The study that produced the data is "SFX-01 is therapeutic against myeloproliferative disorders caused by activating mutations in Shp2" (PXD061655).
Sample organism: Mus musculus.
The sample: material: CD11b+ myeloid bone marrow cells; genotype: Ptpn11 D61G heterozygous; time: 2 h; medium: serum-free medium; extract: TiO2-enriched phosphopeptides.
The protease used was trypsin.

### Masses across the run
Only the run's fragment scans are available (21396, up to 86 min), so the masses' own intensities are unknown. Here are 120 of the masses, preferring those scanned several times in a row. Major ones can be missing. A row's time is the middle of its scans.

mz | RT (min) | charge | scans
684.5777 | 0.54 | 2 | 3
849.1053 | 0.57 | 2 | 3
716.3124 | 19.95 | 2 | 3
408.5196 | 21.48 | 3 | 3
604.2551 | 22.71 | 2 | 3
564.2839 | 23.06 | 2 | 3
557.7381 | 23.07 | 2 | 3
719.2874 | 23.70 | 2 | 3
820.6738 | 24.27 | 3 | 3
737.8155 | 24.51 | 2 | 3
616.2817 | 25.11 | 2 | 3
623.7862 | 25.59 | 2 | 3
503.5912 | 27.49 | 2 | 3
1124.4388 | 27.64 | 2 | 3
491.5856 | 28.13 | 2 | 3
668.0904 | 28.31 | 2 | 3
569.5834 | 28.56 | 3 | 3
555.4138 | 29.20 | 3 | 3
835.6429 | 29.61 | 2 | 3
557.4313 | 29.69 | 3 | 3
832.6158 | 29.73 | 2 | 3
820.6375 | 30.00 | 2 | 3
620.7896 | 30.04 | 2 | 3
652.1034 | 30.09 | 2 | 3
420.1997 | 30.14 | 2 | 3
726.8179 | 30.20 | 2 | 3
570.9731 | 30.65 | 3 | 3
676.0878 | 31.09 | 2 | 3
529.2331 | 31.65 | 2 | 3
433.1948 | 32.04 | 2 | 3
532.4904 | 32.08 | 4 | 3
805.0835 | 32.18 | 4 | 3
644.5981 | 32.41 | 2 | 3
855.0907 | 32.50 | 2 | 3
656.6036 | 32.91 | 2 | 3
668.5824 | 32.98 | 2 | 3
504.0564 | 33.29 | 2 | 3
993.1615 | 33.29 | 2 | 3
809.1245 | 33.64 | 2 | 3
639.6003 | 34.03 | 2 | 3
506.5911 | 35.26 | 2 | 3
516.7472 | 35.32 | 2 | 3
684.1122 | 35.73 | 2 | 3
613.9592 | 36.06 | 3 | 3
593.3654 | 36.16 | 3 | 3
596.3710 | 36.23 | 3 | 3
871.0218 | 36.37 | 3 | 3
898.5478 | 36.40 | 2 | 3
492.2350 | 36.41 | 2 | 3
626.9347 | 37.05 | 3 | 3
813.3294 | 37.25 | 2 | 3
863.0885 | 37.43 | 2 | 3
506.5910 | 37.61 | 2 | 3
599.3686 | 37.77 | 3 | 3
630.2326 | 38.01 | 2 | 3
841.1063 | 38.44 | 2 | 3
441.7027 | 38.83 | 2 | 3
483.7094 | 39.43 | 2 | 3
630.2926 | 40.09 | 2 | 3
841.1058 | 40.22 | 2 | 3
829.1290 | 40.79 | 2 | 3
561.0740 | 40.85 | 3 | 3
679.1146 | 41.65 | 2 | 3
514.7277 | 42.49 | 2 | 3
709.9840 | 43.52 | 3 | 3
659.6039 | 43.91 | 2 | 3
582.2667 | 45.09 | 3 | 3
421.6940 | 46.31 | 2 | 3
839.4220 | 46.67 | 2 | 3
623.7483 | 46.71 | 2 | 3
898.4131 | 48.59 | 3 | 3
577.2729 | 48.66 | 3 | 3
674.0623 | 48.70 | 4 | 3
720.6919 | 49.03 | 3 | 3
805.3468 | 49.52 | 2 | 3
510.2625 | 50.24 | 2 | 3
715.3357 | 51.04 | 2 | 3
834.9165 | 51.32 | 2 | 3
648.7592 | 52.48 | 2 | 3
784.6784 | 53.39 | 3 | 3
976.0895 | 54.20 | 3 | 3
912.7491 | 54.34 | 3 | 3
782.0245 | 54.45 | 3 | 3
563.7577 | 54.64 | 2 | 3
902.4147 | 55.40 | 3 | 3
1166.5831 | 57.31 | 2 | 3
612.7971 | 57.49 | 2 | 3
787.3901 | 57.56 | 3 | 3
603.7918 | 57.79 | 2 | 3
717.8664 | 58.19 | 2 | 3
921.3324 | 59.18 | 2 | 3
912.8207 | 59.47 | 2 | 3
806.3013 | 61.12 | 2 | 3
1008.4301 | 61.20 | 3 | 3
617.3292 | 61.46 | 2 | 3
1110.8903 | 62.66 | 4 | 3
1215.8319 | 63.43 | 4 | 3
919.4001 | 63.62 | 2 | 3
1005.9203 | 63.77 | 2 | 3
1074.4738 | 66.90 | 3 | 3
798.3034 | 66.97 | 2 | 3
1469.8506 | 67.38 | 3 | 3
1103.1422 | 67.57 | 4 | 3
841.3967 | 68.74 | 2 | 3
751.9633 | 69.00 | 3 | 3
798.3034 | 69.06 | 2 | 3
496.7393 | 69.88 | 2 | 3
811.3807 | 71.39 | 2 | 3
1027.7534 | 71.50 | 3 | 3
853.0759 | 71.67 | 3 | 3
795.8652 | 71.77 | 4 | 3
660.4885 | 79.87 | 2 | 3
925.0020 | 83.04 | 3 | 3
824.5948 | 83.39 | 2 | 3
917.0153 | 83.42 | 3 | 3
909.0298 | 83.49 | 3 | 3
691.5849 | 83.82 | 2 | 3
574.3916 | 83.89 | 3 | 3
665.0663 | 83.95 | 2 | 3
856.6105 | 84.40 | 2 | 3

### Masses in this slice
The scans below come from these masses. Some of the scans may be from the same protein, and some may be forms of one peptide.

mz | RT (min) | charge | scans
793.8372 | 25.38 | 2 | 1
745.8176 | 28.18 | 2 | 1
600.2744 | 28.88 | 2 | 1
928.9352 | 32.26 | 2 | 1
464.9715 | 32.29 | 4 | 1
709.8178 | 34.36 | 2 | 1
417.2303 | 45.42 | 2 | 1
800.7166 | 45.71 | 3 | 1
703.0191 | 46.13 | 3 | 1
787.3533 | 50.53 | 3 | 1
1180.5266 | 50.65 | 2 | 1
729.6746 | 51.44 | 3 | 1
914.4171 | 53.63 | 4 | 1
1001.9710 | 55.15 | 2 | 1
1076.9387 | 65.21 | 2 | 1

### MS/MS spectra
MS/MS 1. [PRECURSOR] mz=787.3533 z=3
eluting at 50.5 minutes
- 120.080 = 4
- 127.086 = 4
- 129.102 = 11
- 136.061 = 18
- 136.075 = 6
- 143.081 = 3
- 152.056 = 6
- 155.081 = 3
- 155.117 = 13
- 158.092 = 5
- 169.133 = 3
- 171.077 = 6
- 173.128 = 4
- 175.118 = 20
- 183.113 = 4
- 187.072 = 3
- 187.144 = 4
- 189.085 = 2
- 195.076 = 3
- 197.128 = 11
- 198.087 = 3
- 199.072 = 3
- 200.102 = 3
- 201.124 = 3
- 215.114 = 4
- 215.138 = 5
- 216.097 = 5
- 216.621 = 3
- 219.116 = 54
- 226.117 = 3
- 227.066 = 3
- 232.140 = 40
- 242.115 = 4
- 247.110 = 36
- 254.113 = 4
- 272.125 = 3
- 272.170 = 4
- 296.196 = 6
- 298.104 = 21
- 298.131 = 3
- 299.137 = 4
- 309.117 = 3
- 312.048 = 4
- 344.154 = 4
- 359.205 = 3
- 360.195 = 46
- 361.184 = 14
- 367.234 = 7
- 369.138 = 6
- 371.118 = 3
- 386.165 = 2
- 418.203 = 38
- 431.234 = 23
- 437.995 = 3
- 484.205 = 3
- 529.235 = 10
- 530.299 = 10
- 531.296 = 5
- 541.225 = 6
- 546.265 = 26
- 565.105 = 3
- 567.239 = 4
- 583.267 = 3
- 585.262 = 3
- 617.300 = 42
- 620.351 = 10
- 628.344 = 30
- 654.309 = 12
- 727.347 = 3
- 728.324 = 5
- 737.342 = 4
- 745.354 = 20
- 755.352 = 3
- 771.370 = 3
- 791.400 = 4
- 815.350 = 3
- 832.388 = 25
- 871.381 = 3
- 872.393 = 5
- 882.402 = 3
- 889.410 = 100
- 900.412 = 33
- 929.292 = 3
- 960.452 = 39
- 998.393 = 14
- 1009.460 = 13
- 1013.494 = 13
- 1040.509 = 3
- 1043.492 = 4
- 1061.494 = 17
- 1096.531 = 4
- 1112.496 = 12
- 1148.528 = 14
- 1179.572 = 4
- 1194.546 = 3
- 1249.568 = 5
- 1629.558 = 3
Peptide: M[Oxidation]VLAVS[Phospho]DGELTSTAGSQAQGEGR
How sure: high, 99%
Peak labels: 158.092 y1-NH3; 171.077 internal TS-H2O; 175.118 y1; 183.113 b2-CH4SO; 187.072 internal GE; 187.144 internal LT-CO; 189.085 internal TS; 197.128 internal LT-H2O; 198.087 internal SQ-H2O; 200.102 internal QA; 215.114 y2-NH3; 215.138 internal LT; 216.097 internal SQ; 219.116 a2; 232.140 y2; 247.110 b2; 296.196 b3-CH4SO; 344.154 y3-NH3; 360.195 b3; 361.184 y3; 367.234 b4-CH4SO; 386.165 internal AQGE; 418.203 y4; 431.234 b4; 529.235 y5-NH3; 530.299 b5; 546.265 y5; 617.300 y6; 727.347 y7-H2O; 728.324 y7-NH3; 737.342 y15-H2O++; 745.354 y7; 771.370 b8-H3PO4; 832.388 y8; 889.410 y9; 900.412 b9-H3PO4; 960.452 y10; 998.393 b9; 1013.494 b10-H3PO4; 1043.492 y11-H2O; 1061.494 y11; 1148.528 y12; 1249.568 y13

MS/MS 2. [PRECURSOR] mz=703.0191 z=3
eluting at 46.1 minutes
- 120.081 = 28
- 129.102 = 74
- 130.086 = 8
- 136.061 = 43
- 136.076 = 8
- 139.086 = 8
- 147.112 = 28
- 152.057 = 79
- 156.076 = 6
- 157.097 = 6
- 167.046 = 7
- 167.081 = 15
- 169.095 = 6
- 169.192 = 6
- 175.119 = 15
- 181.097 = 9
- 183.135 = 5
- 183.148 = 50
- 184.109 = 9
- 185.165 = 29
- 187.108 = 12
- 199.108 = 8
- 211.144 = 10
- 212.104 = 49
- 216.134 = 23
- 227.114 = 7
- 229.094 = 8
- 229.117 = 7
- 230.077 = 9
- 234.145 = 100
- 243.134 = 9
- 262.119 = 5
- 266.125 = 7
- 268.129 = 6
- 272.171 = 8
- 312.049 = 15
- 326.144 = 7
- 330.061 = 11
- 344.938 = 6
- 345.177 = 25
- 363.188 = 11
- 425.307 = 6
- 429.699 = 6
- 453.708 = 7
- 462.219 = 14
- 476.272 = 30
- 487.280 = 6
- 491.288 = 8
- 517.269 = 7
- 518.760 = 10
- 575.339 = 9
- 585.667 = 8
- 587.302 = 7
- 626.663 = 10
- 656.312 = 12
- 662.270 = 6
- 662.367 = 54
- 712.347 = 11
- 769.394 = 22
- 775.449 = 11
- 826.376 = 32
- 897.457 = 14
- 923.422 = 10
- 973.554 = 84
Peptide: LPNNSSRPST[Phospho]PTISVLESK
How sure: low, 55%
Other possibilities: LPNNSSRPS[Phospho]TPTISVLESK (low, 40%)
Localization is not certain.
Peak labels (top candidate): 129.102 y1-H2O; 130.086 y1-NH3; 147.112 y1; 169.095 internal SV-H2O; 181.097 internal PT-H2O; 183.148 a2; 184.109 internal PN-CO; 187.108 internal SV; 199.108 internal PT; 211.144 b2; 212.104 internal PN; 216.134 y2-H2O; 229.094 internal NN; 234.145 y2; 243.134 internal LE; 326.144 internal PNN; 345.177 y3-H2O; 363.188 y3; 476.272 y4; 487.280 y9++; 518.760 b10-H3PO4++; 575.339 y5; 656.312 internal PNNSSR; 662.367 y6; 769.394 b7; 775.449 y7; 973.554 y9

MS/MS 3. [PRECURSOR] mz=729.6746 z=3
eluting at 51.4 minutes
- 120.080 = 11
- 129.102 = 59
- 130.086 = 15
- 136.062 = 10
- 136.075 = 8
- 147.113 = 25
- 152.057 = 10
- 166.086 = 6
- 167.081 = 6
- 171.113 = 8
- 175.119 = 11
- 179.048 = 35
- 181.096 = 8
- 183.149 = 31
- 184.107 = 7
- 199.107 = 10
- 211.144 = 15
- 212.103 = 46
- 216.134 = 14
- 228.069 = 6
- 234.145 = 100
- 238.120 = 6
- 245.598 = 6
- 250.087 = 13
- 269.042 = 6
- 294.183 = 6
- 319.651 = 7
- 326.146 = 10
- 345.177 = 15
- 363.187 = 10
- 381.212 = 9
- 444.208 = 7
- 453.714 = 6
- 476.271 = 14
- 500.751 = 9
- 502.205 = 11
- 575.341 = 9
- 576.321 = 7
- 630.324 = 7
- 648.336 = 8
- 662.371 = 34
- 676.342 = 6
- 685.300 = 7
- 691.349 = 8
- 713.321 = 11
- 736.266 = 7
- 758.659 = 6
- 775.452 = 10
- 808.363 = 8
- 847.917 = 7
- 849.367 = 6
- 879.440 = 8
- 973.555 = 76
Peptide: LPNNS[Phospho]SRPST[Phospho]PTISVLESK
How sure: very low, 30%
Other possibilities: LPNNSS[Phospho]RPST[Phospho]PTISVLESK (very low, 20%); LPNNS[Phospho]SRPS[Phospho]TPTISVLESK (very low, 15%); LPNNSSRPS[Phospho]T[Phospho]PTISVLESK (very low, 10%)
Localization is not certain.
Peak labels (top candidate): 129.102 y1-H2O; 130.086 y1-NH3; 147.113 y1; 171.113 internal PT-CO; 181.096 internal PT-H2O; 183.149 a2; 184.107 internal PN-CO; 199.107 internal PT; 211.144 b2; 212.103 internal PN; 216.134 y2-H2O; 234.145 y2; 326.146 internal PNN; 345.177 y3-H2O; 363.187 y3; 476.271 y4; 575.341 y5; 662.371 y6; 775.452 y7; 849.367 b7; 973.555 y9

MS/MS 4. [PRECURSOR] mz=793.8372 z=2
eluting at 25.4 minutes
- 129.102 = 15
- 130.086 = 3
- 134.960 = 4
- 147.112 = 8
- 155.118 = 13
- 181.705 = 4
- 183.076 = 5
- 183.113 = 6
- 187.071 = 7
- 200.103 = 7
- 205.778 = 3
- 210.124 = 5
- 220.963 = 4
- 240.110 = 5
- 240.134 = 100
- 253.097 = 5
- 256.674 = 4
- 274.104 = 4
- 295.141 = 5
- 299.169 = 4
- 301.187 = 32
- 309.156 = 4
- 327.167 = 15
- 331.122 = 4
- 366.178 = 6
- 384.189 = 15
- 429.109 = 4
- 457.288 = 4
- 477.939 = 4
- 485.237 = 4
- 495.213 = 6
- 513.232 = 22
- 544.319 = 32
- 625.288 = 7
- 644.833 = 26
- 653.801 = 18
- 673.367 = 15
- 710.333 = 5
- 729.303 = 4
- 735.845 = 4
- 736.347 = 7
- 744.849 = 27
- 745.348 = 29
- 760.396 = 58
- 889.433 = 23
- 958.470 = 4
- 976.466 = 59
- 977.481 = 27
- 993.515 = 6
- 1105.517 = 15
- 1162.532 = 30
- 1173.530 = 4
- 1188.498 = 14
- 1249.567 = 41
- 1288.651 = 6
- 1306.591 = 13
Peptide: S[Phospho]LGSGESESESRPGK
How sure: high, 99%
Peak labels: 129.102 y1-H2O; 130.086 y1-NH3; 147.112 y1; 183.113 b2-H3PO4; 187.071 internal GE; 240.134 b3-H3PO4; 253.097 a2; 274.104 internal SGE; 301.187 y3; 327.167 b4-H3PO4; 384.189 b5-H3PO4; 457.288 y4; 513.232 b6-H3PO4; 544.319 y5; 625.288 y12++; 653.801 y13++; 673.367 y6; 710.333 y14++; 729.303 b8-H3PO4; 744.849 prec-H3PO4++; 745.348 prec-H3PO4++ M+1; 760.396 y7; 889.433 y8; 958.470 y9-H2O; 976.466 y9; 1105.517 y10; 1162.532 y11; 1188.498 b12-H3PO4; 1249.567 y12; 1306.591 y13

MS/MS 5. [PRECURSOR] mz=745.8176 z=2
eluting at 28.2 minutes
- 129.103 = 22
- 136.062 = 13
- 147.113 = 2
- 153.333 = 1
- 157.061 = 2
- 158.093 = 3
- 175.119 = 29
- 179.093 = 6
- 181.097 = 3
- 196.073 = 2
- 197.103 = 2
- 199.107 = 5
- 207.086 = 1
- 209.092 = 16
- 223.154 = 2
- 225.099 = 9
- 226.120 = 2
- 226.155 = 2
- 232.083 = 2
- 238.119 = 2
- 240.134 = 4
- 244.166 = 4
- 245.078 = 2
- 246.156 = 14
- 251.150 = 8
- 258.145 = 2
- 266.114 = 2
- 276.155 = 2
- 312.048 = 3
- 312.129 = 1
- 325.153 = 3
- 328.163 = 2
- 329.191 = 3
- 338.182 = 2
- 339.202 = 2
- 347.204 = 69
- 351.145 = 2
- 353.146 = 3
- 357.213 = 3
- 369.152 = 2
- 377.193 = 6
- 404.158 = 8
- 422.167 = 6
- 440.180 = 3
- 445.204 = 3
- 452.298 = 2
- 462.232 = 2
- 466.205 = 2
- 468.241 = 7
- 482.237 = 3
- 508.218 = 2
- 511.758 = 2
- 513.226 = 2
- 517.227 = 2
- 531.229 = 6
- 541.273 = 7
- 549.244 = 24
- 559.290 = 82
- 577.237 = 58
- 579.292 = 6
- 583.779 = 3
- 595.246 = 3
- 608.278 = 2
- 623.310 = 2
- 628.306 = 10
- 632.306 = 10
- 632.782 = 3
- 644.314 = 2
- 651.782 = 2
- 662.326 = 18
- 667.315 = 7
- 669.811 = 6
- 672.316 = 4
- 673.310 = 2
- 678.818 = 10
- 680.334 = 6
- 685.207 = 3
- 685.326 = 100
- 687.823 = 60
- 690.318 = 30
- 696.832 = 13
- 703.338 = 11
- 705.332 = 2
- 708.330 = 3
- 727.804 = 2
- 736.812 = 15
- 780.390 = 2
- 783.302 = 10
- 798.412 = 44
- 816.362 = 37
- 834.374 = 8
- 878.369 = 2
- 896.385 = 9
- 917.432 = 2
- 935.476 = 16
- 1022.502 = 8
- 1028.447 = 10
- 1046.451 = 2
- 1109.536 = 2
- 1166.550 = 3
Peptide: EPGSSHLGS[Phospho]PDTAR
How sure: high, 99%
Peak labels: 158.093 y1-NH3; 175.119 y1; 197.103 internal SH-CO; 199.107 a2; 207.086 internal SH-H2O; 209.092 b2-H2O; 223.154 internal HL-CO; 225.099 internal SH; 246.156 y2; 251.150 internal HL; 266.114 b3-H2O; 312.129 internal SSH; 329.191 y3-H2O; 338.182 internal SHL; 347.204 y3; 353.146 b4-H2O; 369.152 internal GSSH; 440.180 b5-H2O; 445.204 y4-NH3; 462.232 y4; 466.205 internal PGSSH; 468.241 y9-H3PO4++; 508.218 y9-H2O++; 511.758 y10-H3PO4++; 517.227 y9++; 541.273 y5-H2O; 559.290 y5; 577.237 b6-H2O; 579.292 internal PGSSHL; 583.779 y12-H3PO4++; 595.246 b6; 628.306 y6-H3PO4; 632.306 y13-H3PO4++; 680.334 a7; 685.326 y7-H3PO4; 690.318 b7-H2O; 696.832 prec-H3PO4++; 708.330 b7; 736.812 prec-H2O++; 783.302 y7; 798.412 y8-H3PO4; 834.374 b9-H3PO4; 878.369 y8-H2O; 896.385 y8; 935.476 y9-H3PO4; 1022.502 y10-H3PO4; 1046.451 b11-H3PO4; 1109.536 y11-H3PO4; 1166.550 y12-H3PO4

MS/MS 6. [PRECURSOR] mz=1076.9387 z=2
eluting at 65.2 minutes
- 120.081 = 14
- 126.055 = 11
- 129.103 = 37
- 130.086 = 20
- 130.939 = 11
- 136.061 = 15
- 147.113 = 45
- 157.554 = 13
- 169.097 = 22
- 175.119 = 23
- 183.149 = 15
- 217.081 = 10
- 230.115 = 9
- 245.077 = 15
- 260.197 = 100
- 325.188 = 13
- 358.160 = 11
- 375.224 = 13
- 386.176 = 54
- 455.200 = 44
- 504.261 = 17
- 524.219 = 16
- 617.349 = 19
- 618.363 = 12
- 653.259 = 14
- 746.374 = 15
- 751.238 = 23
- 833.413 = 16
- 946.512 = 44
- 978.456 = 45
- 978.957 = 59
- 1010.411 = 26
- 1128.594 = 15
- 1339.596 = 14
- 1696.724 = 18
Peptide: RNDS[Phospho]S[Phospho]ELEDLSELEDLK picked at isotope +1
How sure: high, 99%
Peak labels: 129.103 y1-H2O; 130.086 y1-NH3; 147.113 y1; 217.081 internal SE; 245.077 internal ED; 260.197 y2; 358.160 internal LED; 375.224 y3; 386.176 b3; 455.200 b4-H3PO4; 504.261 y4; 617.349 y5; 751.238 b6-H3PO4; 833.413 y7; 946.512 y8

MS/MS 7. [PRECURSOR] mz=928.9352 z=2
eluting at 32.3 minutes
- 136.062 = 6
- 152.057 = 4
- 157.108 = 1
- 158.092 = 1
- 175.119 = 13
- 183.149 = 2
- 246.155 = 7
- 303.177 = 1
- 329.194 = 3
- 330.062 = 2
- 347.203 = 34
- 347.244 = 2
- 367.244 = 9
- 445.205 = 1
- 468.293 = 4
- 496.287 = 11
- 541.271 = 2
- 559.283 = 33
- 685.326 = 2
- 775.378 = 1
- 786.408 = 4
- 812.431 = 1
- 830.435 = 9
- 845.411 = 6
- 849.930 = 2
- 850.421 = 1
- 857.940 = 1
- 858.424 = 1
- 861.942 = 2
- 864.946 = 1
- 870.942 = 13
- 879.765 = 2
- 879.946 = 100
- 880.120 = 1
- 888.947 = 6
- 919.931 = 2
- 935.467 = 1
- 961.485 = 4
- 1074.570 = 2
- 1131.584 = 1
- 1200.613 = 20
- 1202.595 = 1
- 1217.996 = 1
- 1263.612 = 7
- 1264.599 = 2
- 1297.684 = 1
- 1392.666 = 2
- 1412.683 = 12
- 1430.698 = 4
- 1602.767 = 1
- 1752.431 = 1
Compared with scan 5, this peptide measures about 366.24 Da heavier. The peaks in common include that scan's y1, y2, y3 and y5. Moved by the same mass: that scan's b6 to 961.485 (b9 here), b7 to 1074.570 (b10 here).
Peptide: PLREPGSSHLGS[Phospho]PDTAR
How sure: high, 99%
Peak labels: 157.108 y1-H2O; 158.092 y1-NH3; 175.119 y1; 183.149 a2; 246.155 y2; 329.194 y3-H2O; 347.203 y3; 367.244 b3; 445.205 y4-NH3; 468.293 a4; 496.287 b4; 541.271 y5-H2O; 559.283 y5; 685.326 y7-H3PO4; 879.946 prec-H3PO4++; 919.931 prec-H2O++; 935.467 y9-H3PO4; 961.485 b9; 1074.570 b10; 1131.584 b11; 1200.613 b12-H3PO4; 1263.612 y13-H3PO4; 1412.683 b14-H3PO4

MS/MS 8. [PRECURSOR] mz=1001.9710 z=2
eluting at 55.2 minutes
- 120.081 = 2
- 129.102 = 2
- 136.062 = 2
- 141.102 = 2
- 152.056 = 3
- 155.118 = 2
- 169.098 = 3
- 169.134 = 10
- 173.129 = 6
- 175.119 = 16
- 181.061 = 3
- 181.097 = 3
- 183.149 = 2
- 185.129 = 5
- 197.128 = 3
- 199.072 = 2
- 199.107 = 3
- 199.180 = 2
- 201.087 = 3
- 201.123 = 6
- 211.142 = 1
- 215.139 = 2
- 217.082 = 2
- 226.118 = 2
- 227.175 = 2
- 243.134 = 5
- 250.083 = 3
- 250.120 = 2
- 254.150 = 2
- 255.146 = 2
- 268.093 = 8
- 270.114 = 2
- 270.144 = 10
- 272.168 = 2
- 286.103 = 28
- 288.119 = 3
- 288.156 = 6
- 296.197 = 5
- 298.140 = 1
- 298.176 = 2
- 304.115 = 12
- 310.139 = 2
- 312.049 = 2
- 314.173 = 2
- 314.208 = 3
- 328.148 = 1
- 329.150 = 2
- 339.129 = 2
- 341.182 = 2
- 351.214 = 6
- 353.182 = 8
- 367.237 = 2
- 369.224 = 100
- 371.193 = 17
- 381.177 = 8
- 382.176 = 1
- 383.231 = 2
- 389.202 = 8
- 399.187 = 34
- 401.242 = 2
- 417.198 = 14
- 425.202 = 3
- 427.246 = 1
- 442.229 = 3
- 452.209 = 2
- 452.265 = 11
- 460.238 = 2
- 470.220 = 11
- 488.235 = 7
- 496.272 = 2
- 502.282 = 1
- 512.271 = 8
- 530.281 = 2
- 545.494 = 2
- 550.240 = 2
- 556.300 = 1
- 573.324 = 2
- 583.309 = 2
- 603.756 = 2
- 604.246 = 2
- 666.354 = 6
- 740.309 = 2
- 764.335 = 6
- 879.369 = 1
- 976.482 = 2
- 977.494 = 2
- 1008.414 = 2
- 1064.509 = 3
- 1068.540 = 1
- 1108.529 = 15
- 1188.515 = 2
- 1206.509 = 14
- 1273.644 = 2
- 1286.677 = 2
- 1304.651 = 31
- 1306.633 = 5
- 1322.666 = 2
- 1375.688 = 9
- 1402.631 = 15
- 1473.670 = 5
Peptide: ESSIIAPVPTEDVDT[Phospho]PPR
How sure: high, 99%
Peak labels: 141.102 internal AP-CO; 169.098 internal AP; 169.134 internal PV-CO; 173.129 internal SI-CO; 175.119 y1; 181.097 internal PT-H2O; 185.129 internal IA; 197.128 internal PV; 199.072 b2-H2O; 199.107 internal PT; 199.180 internal II-CO; 201.123 internal SI; 217.082 b2; 227.175 internal II; 255.146 y2-NH3; 270.144 internal SSI-H2O; 272.168 y2; 286.103 b3-H2O; 288.156 internal SSI; 296.197 internal SII-H2O; 298.176 internal VPT; 304.115 b3; 310.139 internal PTE-H2O; 314.208 internal SII; 328.148 internal PTE; 351.214 y3-H2O; 369.224 y3; 389.202 a4; 399.187 b4-H2O; 401.242 internal SSII; 417.198 b4; 452.265 y4-H3PO4; 512.271 b5-H2O; 530.281 b5; 550.240 y4; 583.309 b6-H2O; 603.756 y10++; 666.354 y6-H3PO4; 764.335 y6; 879.369 y7; 1008.414 y8; 1108.529 y10-H3PO4; 1206.509 y10; 1304.651 y12-H3PO4; 1375.688 y13-H3PO4; 1402.631 y12; 1473.670 y13

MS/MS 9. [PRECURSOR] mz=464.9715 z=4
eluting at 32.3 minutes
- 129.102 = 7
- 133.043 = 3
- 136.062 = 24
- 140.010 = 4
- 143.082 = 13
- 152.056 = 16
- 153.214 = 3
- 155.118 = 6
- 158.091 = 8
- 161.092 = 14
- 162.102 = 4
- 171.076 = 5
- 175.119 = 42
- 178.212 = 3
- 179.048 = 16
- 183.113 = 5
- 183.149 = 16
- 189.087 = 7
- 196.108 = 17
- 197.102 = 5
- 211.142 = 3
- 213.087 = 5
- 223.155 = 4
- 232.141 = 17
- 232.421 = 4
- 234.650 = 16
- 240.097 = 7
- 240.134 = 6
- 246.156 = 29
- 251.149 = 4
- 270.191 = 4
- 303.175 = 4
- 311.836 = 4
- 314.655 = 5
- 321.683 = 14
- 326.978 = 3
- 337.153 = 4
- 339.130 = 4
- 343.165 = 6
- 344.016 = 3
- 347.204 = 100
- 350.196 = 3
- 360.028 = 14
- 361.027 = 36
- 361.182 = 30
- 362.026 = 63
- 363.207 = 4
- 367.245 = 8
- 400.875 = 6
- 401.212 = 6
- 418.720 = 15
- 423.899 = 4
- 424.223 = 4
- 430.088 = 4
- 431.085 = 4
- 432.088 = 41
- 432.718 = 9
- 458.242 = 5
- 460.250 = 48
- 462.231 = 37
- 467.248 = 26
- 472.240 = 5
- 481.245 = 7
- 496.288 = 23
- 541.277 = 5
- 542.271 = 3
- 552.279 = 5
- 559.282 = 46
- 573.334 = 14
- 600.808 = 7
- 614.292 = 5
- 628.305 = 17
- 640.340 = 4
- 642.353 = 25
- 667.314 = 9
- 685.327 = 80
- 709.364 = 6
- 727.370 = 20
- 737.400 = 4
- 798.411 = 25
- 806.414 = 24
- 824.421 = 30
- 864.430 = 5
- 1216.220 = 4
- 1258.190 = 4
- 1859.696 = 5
Same neutral mass as scan 7, at another charge and at about the same time. The peaks in common include scan 7's b3, b4, y1, y2, y3 and y5.
Peptide: PLREPGSSHLGS[Phospho]PDTAR
How sure: high, 99%
Peak labels: 158.091 y1-NH3; 175.119 y1; 183.149 a2; 211.142 b2; 213.087 internal PD; 223.155 internal HL-CO; 240.134 b4-NH3++; 246.156 y2; 251.149 internal HL; 270.191 internal LR; 314.655 y6-H3PO4++; 343.165 y7-H3PO4++; 347.204 y3; 367.245 b3; 462.231 y4; 472.240 b9-H2O++; 481.245 b9++; 496.288 b4; 541.277 y5-H2O; 559.282 y5; 600.808 b12-H3PO4++; 628.305 y6-H3PO4; 685.327 y7-H3PO4; 737.400 b7; 798.411 y8-H3PO4; 806.414 b8-H2O; 824.421 b8

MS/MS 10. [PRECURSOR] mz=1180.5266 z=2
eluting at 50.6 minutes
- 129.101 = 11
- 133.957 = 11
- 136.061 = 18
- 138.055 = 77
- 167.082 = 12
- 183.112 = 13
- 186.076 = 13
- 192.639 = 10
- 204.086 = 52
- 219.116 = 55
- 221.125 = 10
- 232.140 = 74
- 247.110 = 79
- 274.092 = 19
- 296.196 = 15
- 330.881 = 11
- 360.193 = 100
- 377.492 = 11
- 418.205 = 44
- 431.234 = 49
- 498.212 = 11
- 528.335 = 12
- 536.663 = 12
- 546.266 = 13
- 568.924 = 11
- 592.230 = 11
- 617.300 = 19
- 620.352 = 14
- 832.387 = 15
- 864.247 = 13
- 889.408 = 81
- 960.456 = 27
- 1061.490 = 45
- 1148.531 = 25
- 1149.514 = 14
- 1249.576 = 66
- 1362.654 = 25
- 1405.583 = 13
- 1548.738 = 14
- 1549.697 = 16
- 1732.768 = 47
Same neutral mass as scan 1, at another charge and at about the same time. Shared peaks include that scan's y5, y6, y8, y9, y10, y11, y12 and y13.
Peptide: M[Oxidation]VLAVS[Phospho]DGELTSTAGSQAQGEGR
How sure: high, 99%
Peak labels: 183.112 b2-CH4SO; 219.116 a2; 232.140 y2; 247.110 b2; 296.196 b3-CH4SO; 360.193 b3; 418.205 y4; 431.234 b4; 546.266 y5; 617.300 y6; 832.387 y8; 889.408 y9; 960.456 y10; 1061.490 y11; 1148.531 y12; 1249.576 y13; 1362.654 y14; 1548.738 y16; 1732.768 y18-H3PO4

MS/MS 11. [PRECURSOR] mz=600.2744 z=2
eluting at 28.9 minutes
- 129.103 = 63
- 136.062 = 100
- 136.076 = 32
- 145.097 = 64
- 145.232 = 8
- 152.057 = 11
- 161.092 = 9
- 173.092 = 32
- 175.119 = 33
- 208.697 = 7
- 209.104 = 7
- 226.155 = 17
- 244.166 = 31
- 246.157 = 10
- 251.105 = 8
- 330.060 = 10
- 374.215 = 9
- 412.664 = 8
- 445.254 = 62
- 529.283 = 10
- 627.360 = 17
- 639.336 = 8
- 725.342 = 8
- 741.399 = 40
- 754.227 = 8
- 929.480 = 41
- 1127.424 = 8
Peptide: TASTNS[Phospho]IAQAR
How sure: high, 99%
Peak labels: 145.097 a2; 173.092 b2; 175.119 y1; 246.157 y2; 374.215 y3; 445.254 y4; 627.360 y6-H3PO4; 725.342 y6; 741.399 y7-H3PO4; 929.480 y9-H3PO4

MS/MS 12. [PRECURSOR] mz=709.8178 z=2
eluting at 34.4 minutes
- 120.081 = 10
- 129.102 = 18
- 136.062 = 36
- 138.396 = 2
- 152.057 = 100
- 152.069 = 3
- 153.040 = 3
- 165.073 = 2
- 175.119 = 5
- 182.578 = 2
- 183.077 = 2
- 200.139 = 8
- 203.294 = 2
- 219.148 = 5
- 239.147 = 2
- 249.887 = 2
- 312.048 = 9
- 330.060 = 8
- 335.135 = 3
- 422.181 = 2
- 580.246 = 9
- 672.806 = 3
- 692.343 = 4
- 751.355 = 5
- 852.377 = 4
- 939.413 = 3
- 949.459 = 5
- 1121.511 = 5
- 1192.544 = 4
Peptide: KAS[Phospho]LSC[Carbamidomethyl]FQNQR
How sure: fairly high, 95%
Peak labels: 120.081 F immonium; 175.119 y1; 200.139 b2; 692.343 y5; 852.377 y6; 939.413 y7; 1121.511 y9-H3PO4; 1192.544 y10-H3PO4

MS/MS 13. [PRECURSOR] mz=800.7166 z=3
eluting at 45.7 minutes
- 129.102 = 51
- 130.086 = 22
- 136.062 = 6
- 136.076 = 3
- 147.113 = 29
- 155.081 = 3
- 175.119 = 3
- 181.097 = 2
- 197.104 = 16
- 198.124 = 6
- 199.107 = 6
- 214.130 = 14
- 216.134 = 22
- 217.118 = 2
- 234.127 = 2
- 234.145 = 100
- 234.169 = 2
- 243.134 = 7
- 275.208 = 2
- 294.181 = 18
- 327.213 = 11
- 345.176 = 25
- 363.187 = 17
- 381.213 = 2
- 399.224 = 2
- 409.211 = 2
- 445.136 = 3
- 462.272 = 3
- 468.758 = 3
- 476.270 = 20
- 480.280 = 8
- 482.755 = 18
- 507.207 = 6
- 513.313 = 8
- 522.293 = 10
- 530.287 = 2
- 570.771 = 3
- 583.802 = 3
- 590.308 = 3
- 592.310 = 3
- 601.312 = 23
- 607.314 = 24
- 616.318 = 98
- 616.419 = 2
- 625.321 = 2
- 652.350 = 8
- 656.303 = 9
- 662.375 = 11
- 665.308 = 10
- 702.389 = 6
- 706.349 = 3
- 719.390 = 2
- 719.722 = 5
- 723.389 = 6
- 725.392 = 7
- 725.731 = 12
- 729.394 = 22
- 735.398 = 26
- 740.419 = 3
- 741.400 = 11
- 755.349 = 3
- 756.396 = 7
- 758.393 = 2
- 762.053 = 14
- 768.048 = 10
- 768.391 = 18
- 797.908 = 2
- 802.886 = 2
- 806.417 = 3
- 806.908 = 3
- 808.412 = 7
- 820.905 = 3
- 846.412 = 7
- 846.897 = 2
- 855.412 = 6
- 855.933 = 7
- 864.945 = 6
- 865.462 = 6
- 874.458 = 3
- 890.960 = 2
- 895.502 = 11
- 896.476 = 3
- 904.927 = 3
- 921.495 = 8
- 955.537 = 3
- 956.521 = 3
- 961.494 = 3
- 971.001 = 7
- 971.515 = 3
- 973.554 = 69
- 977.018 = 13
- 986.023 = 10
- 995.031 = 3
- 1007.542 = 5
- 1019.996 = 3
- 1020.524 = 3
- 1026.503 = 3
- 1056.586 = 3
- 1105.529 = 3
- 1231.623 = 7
Peptide: GRLPNNSS[Phospho]RPST[Phospho]PTISVLESK
How sure: low, 40%
Other possibilities: GRLPNNS[Phospho]SRPST[Phospho]PTISVLESK (very low, 30%); GRLPNNSS[Phospho]RPS[Phospho]TPTISVLESK (very low, 15%); GRLPNNS[Phospho]SRPS[Phospho]TPTISVLESK (very low, 10%)
Localization is not certain.
Peak labels (top candidate): 129.102 y1-H2O; 130.086 y1-NH3; 147.113 y1; 181.097 internal PT-H2O; 197.104 b2-NH3; 199.107 internal PT; 214.130 b2; 216.134 y2-H2O; 217.118 y2-NH3; 234.145 y2; 243.134 internal LE; 327.213 b3; 345.176 y3-H2O; 363.187 y3; 399.224 internal PTIS; 476.270 y4; 482.755 b9-H3PO4++; 652.350 b6; 662.375 y6; 665.308 b12-H3PO4++; 768.048 prec-H3PO4+++; 808.412 b8-H3PO4; 820.905 b15-H3PO4++; 955.537 y9-H2O; 956.521 y9-NH3; 973.554 y9; 1056.586 y10-H3PO4

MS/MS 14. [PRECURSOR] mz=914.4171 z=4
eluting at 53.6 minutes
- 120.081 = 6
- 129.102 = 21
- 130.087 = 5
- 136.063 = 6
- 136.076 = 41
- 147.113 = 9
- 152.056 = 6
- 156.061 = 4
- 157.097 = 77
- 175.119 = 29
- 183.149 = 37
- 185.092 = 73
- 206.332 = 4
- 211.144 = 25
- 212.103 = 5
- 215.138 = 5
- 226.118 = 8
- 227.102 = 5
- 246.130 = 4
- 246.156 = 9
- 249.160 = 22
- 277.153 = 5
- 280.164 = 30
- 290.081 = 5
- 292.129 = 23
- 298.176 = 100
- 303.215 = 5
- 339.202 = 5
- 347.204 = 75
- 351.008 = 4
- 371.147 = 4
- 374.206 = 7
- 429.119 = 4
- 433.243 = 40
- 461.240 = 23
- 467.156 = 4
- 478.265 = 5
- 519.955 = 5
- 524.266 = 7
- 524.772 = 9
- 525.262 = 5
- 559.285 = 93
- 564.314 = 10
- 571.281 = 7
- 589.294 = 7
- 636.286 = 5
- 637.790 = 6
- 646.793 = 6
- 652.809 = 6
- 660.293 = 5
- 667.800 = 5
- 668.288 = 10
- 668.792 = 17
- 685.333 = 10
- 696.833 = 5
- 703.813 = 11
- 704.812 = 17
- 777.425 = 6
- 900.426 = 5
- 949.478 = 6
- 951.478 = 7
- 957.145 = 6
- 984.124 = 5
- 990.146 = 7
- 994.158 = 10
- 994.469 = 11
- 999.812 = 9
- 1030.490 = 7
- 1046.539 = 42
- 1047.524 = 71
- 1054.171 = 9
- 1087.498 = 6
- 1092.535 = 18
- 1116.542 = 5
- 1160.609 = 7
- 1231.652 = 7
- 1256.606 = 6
Peptide: SPLYQEC[Carbamidomethyl]LLAEAEGRPLREPGSS[Phospho]HLGS[Phospho]PDTAR picked at isotope +1
How sure: low, 50%
Other possibilities: SPLYQEC[Carbamidomethyl]LLAEAEGRPLREPGS[Phospho]SHLGS[Phospho]PDTAR picked at isotope +1 (very low, 35%)
Localization is not certain.
Peak labels (top candidate): 136.076 Y immonium; 157.097 a2; 175.119 y1; 183.149 internal PL-CO; 185.092 b2; 211.144 internal PL; 227.102 internal EP; 246.156 y2; 249.160 internal LY-CO; 277.153 internal LY; 280.164 b3-H2O; 290.081 internal EC[Carbamidomethyl]; 292.129 internal YQ; 298.176 b3; 347.204 y3; 374.206 internal PLY; 433.243 a4; 461.240 b4; 559.285 y5; 589.294 b5; 685.333 y7-H3PO4

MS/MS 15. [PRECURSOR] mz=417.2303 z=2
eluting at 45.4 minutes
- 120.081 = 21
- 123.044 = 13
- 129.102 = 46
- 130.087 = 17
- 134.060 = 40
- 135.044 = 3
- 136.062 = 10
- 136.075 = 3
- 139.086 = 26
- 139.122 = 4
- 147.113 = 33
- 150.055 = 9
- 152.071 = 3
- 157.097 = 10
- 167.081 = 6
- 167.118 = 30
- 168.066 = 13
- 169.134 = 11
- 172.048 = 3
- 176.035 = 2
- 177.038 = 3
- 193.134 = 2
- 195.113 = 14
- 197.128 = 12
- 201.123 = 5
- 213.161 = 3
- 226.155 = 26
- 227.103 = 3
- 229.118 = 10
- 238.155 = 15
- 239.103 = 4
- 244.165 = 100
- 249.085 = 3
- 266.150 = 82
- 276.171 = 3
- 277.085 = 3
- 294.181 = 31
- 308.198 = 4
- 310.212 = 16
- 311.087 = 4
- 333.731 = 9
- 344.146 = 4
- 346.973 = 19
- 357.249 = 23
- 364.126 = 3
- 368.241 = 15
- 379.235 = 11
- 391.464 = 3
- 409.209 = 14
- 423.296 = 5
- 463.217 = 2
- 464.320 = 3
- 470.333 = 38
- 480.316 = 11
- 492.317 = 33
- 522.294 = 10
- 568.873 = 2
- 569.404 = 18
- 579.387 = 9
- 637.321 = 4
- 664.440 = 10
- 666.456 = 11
Peptide: S[Phospho]PVLLPK
How sure: high, 99%
Peak labels: 129.102 y1-H2O; 130.087 y1-NH3; 147.113 y1; 167.081 b2-H3PO4; 169.134 internal PV-CO; 197.128 internal PV; 213.161 internal VL; 226.155 y2-H2O; 244.165 y2; 266.150 b3-H3PO4; 310.212 internal PVL; 333.731 y6++; 357.249 y3; 364.126 b3; 368.241 prec-H3PO4++; 379.235 b4-H3PO4; 423.296 internal PVLL; 470.333 y4; 492.317 b5-H3PO4; 569.404 y5; 666.456 y6

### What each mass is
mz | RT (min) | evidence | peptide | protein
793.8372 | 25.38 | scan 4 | S[Phospho]LGSGESESESRPGK | Rgs14
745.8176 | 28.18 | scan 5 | EPGSSHLGS[Phospho]PDTAR | Rgs14
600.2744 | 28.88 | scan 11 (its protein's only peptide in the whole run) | TASTNS[Phospho]IAQAR | Gng12 (rests on one peptide)
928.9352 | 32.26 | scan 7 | PLREPGSSHLGS[Phospho]PDTAR | Rgs14
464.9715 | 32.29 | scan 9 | PLREPGSSHLGS[Phospho]PDTAR | Rgs14
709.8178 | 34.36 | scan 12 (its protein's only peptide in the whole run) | KAS[Phospho]LSC[Carbamidomethyl]FQNQR | Smarcad1 (rests on one peptide)
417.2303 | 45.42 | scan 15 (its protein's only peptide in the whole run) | S[Phospho]PVLLPK | Bicd2 (rests on one peptide)
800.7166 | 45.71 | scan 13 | GRLPNNSS[Phospho]RPST[Phospho]PTISVLESK (site uncertain) | Ezh2
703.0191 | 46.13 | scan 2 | LPNNSSRPST[Phospho]PTISVLESK (site uncertain) | Ezh2
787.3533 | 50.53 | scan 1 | M[Oxidation]VLAVS[Phospho]DGELTSTAGSQAQGEGR | Rgs14
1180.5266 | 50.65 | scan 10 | M[Oxidation]VLAVS[Phospho]DGELTSTAGSQAQGEGR | Rgs14
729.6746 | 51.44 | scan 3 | LPNNS[Phospho]SRPST[Phospho]PTISVLESK (only a guess) | Ezh2, if the peptide is right
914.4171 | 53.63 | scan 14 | SPLYQEC[Carbamidomethyl]LLAEAEGRPLREPGSS[Phospho]HLGS[Phospho]PDTAR picked at isotope +1 (site uncertain) | Rgs14
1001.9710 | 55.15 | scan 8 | ESSIIAPVPTEDVDT[Phospho]PPR | Ezh2
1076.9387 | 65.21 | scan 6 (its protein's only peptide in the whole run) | RNDS[Phospho]S[Phospho]ELEDLSELEDLK picked at isotope +1 | Smarcad1 (rests on one peptide)

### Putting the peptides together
- Scans 1, 4, 5, 7, 9, 10 and 14: 5 peptides of Regulator of G-protein signaling 14 (Rgs14, P97492). These scans cover residues 15-37, 177-208 and 289-303 of its 547 residues.
- Scans 2, 8 and 13: 3 peptides of Histone-lysine N-methyltransferase EZH2 (Ezh2, Q61188). These scans cover residues 356-376 and 473-490 of its 746 residues. Scan 3 may belong here too.
- Scans 6 and 12: 2 peptides of SWI/SNF-related matrix-associated actin-dependent regulator of chromatin subfamily A containing DEAD/H box 1 (Smarcad1, Q04692). These scans cover residues 77-87 and 141-157 of its 1021 residues.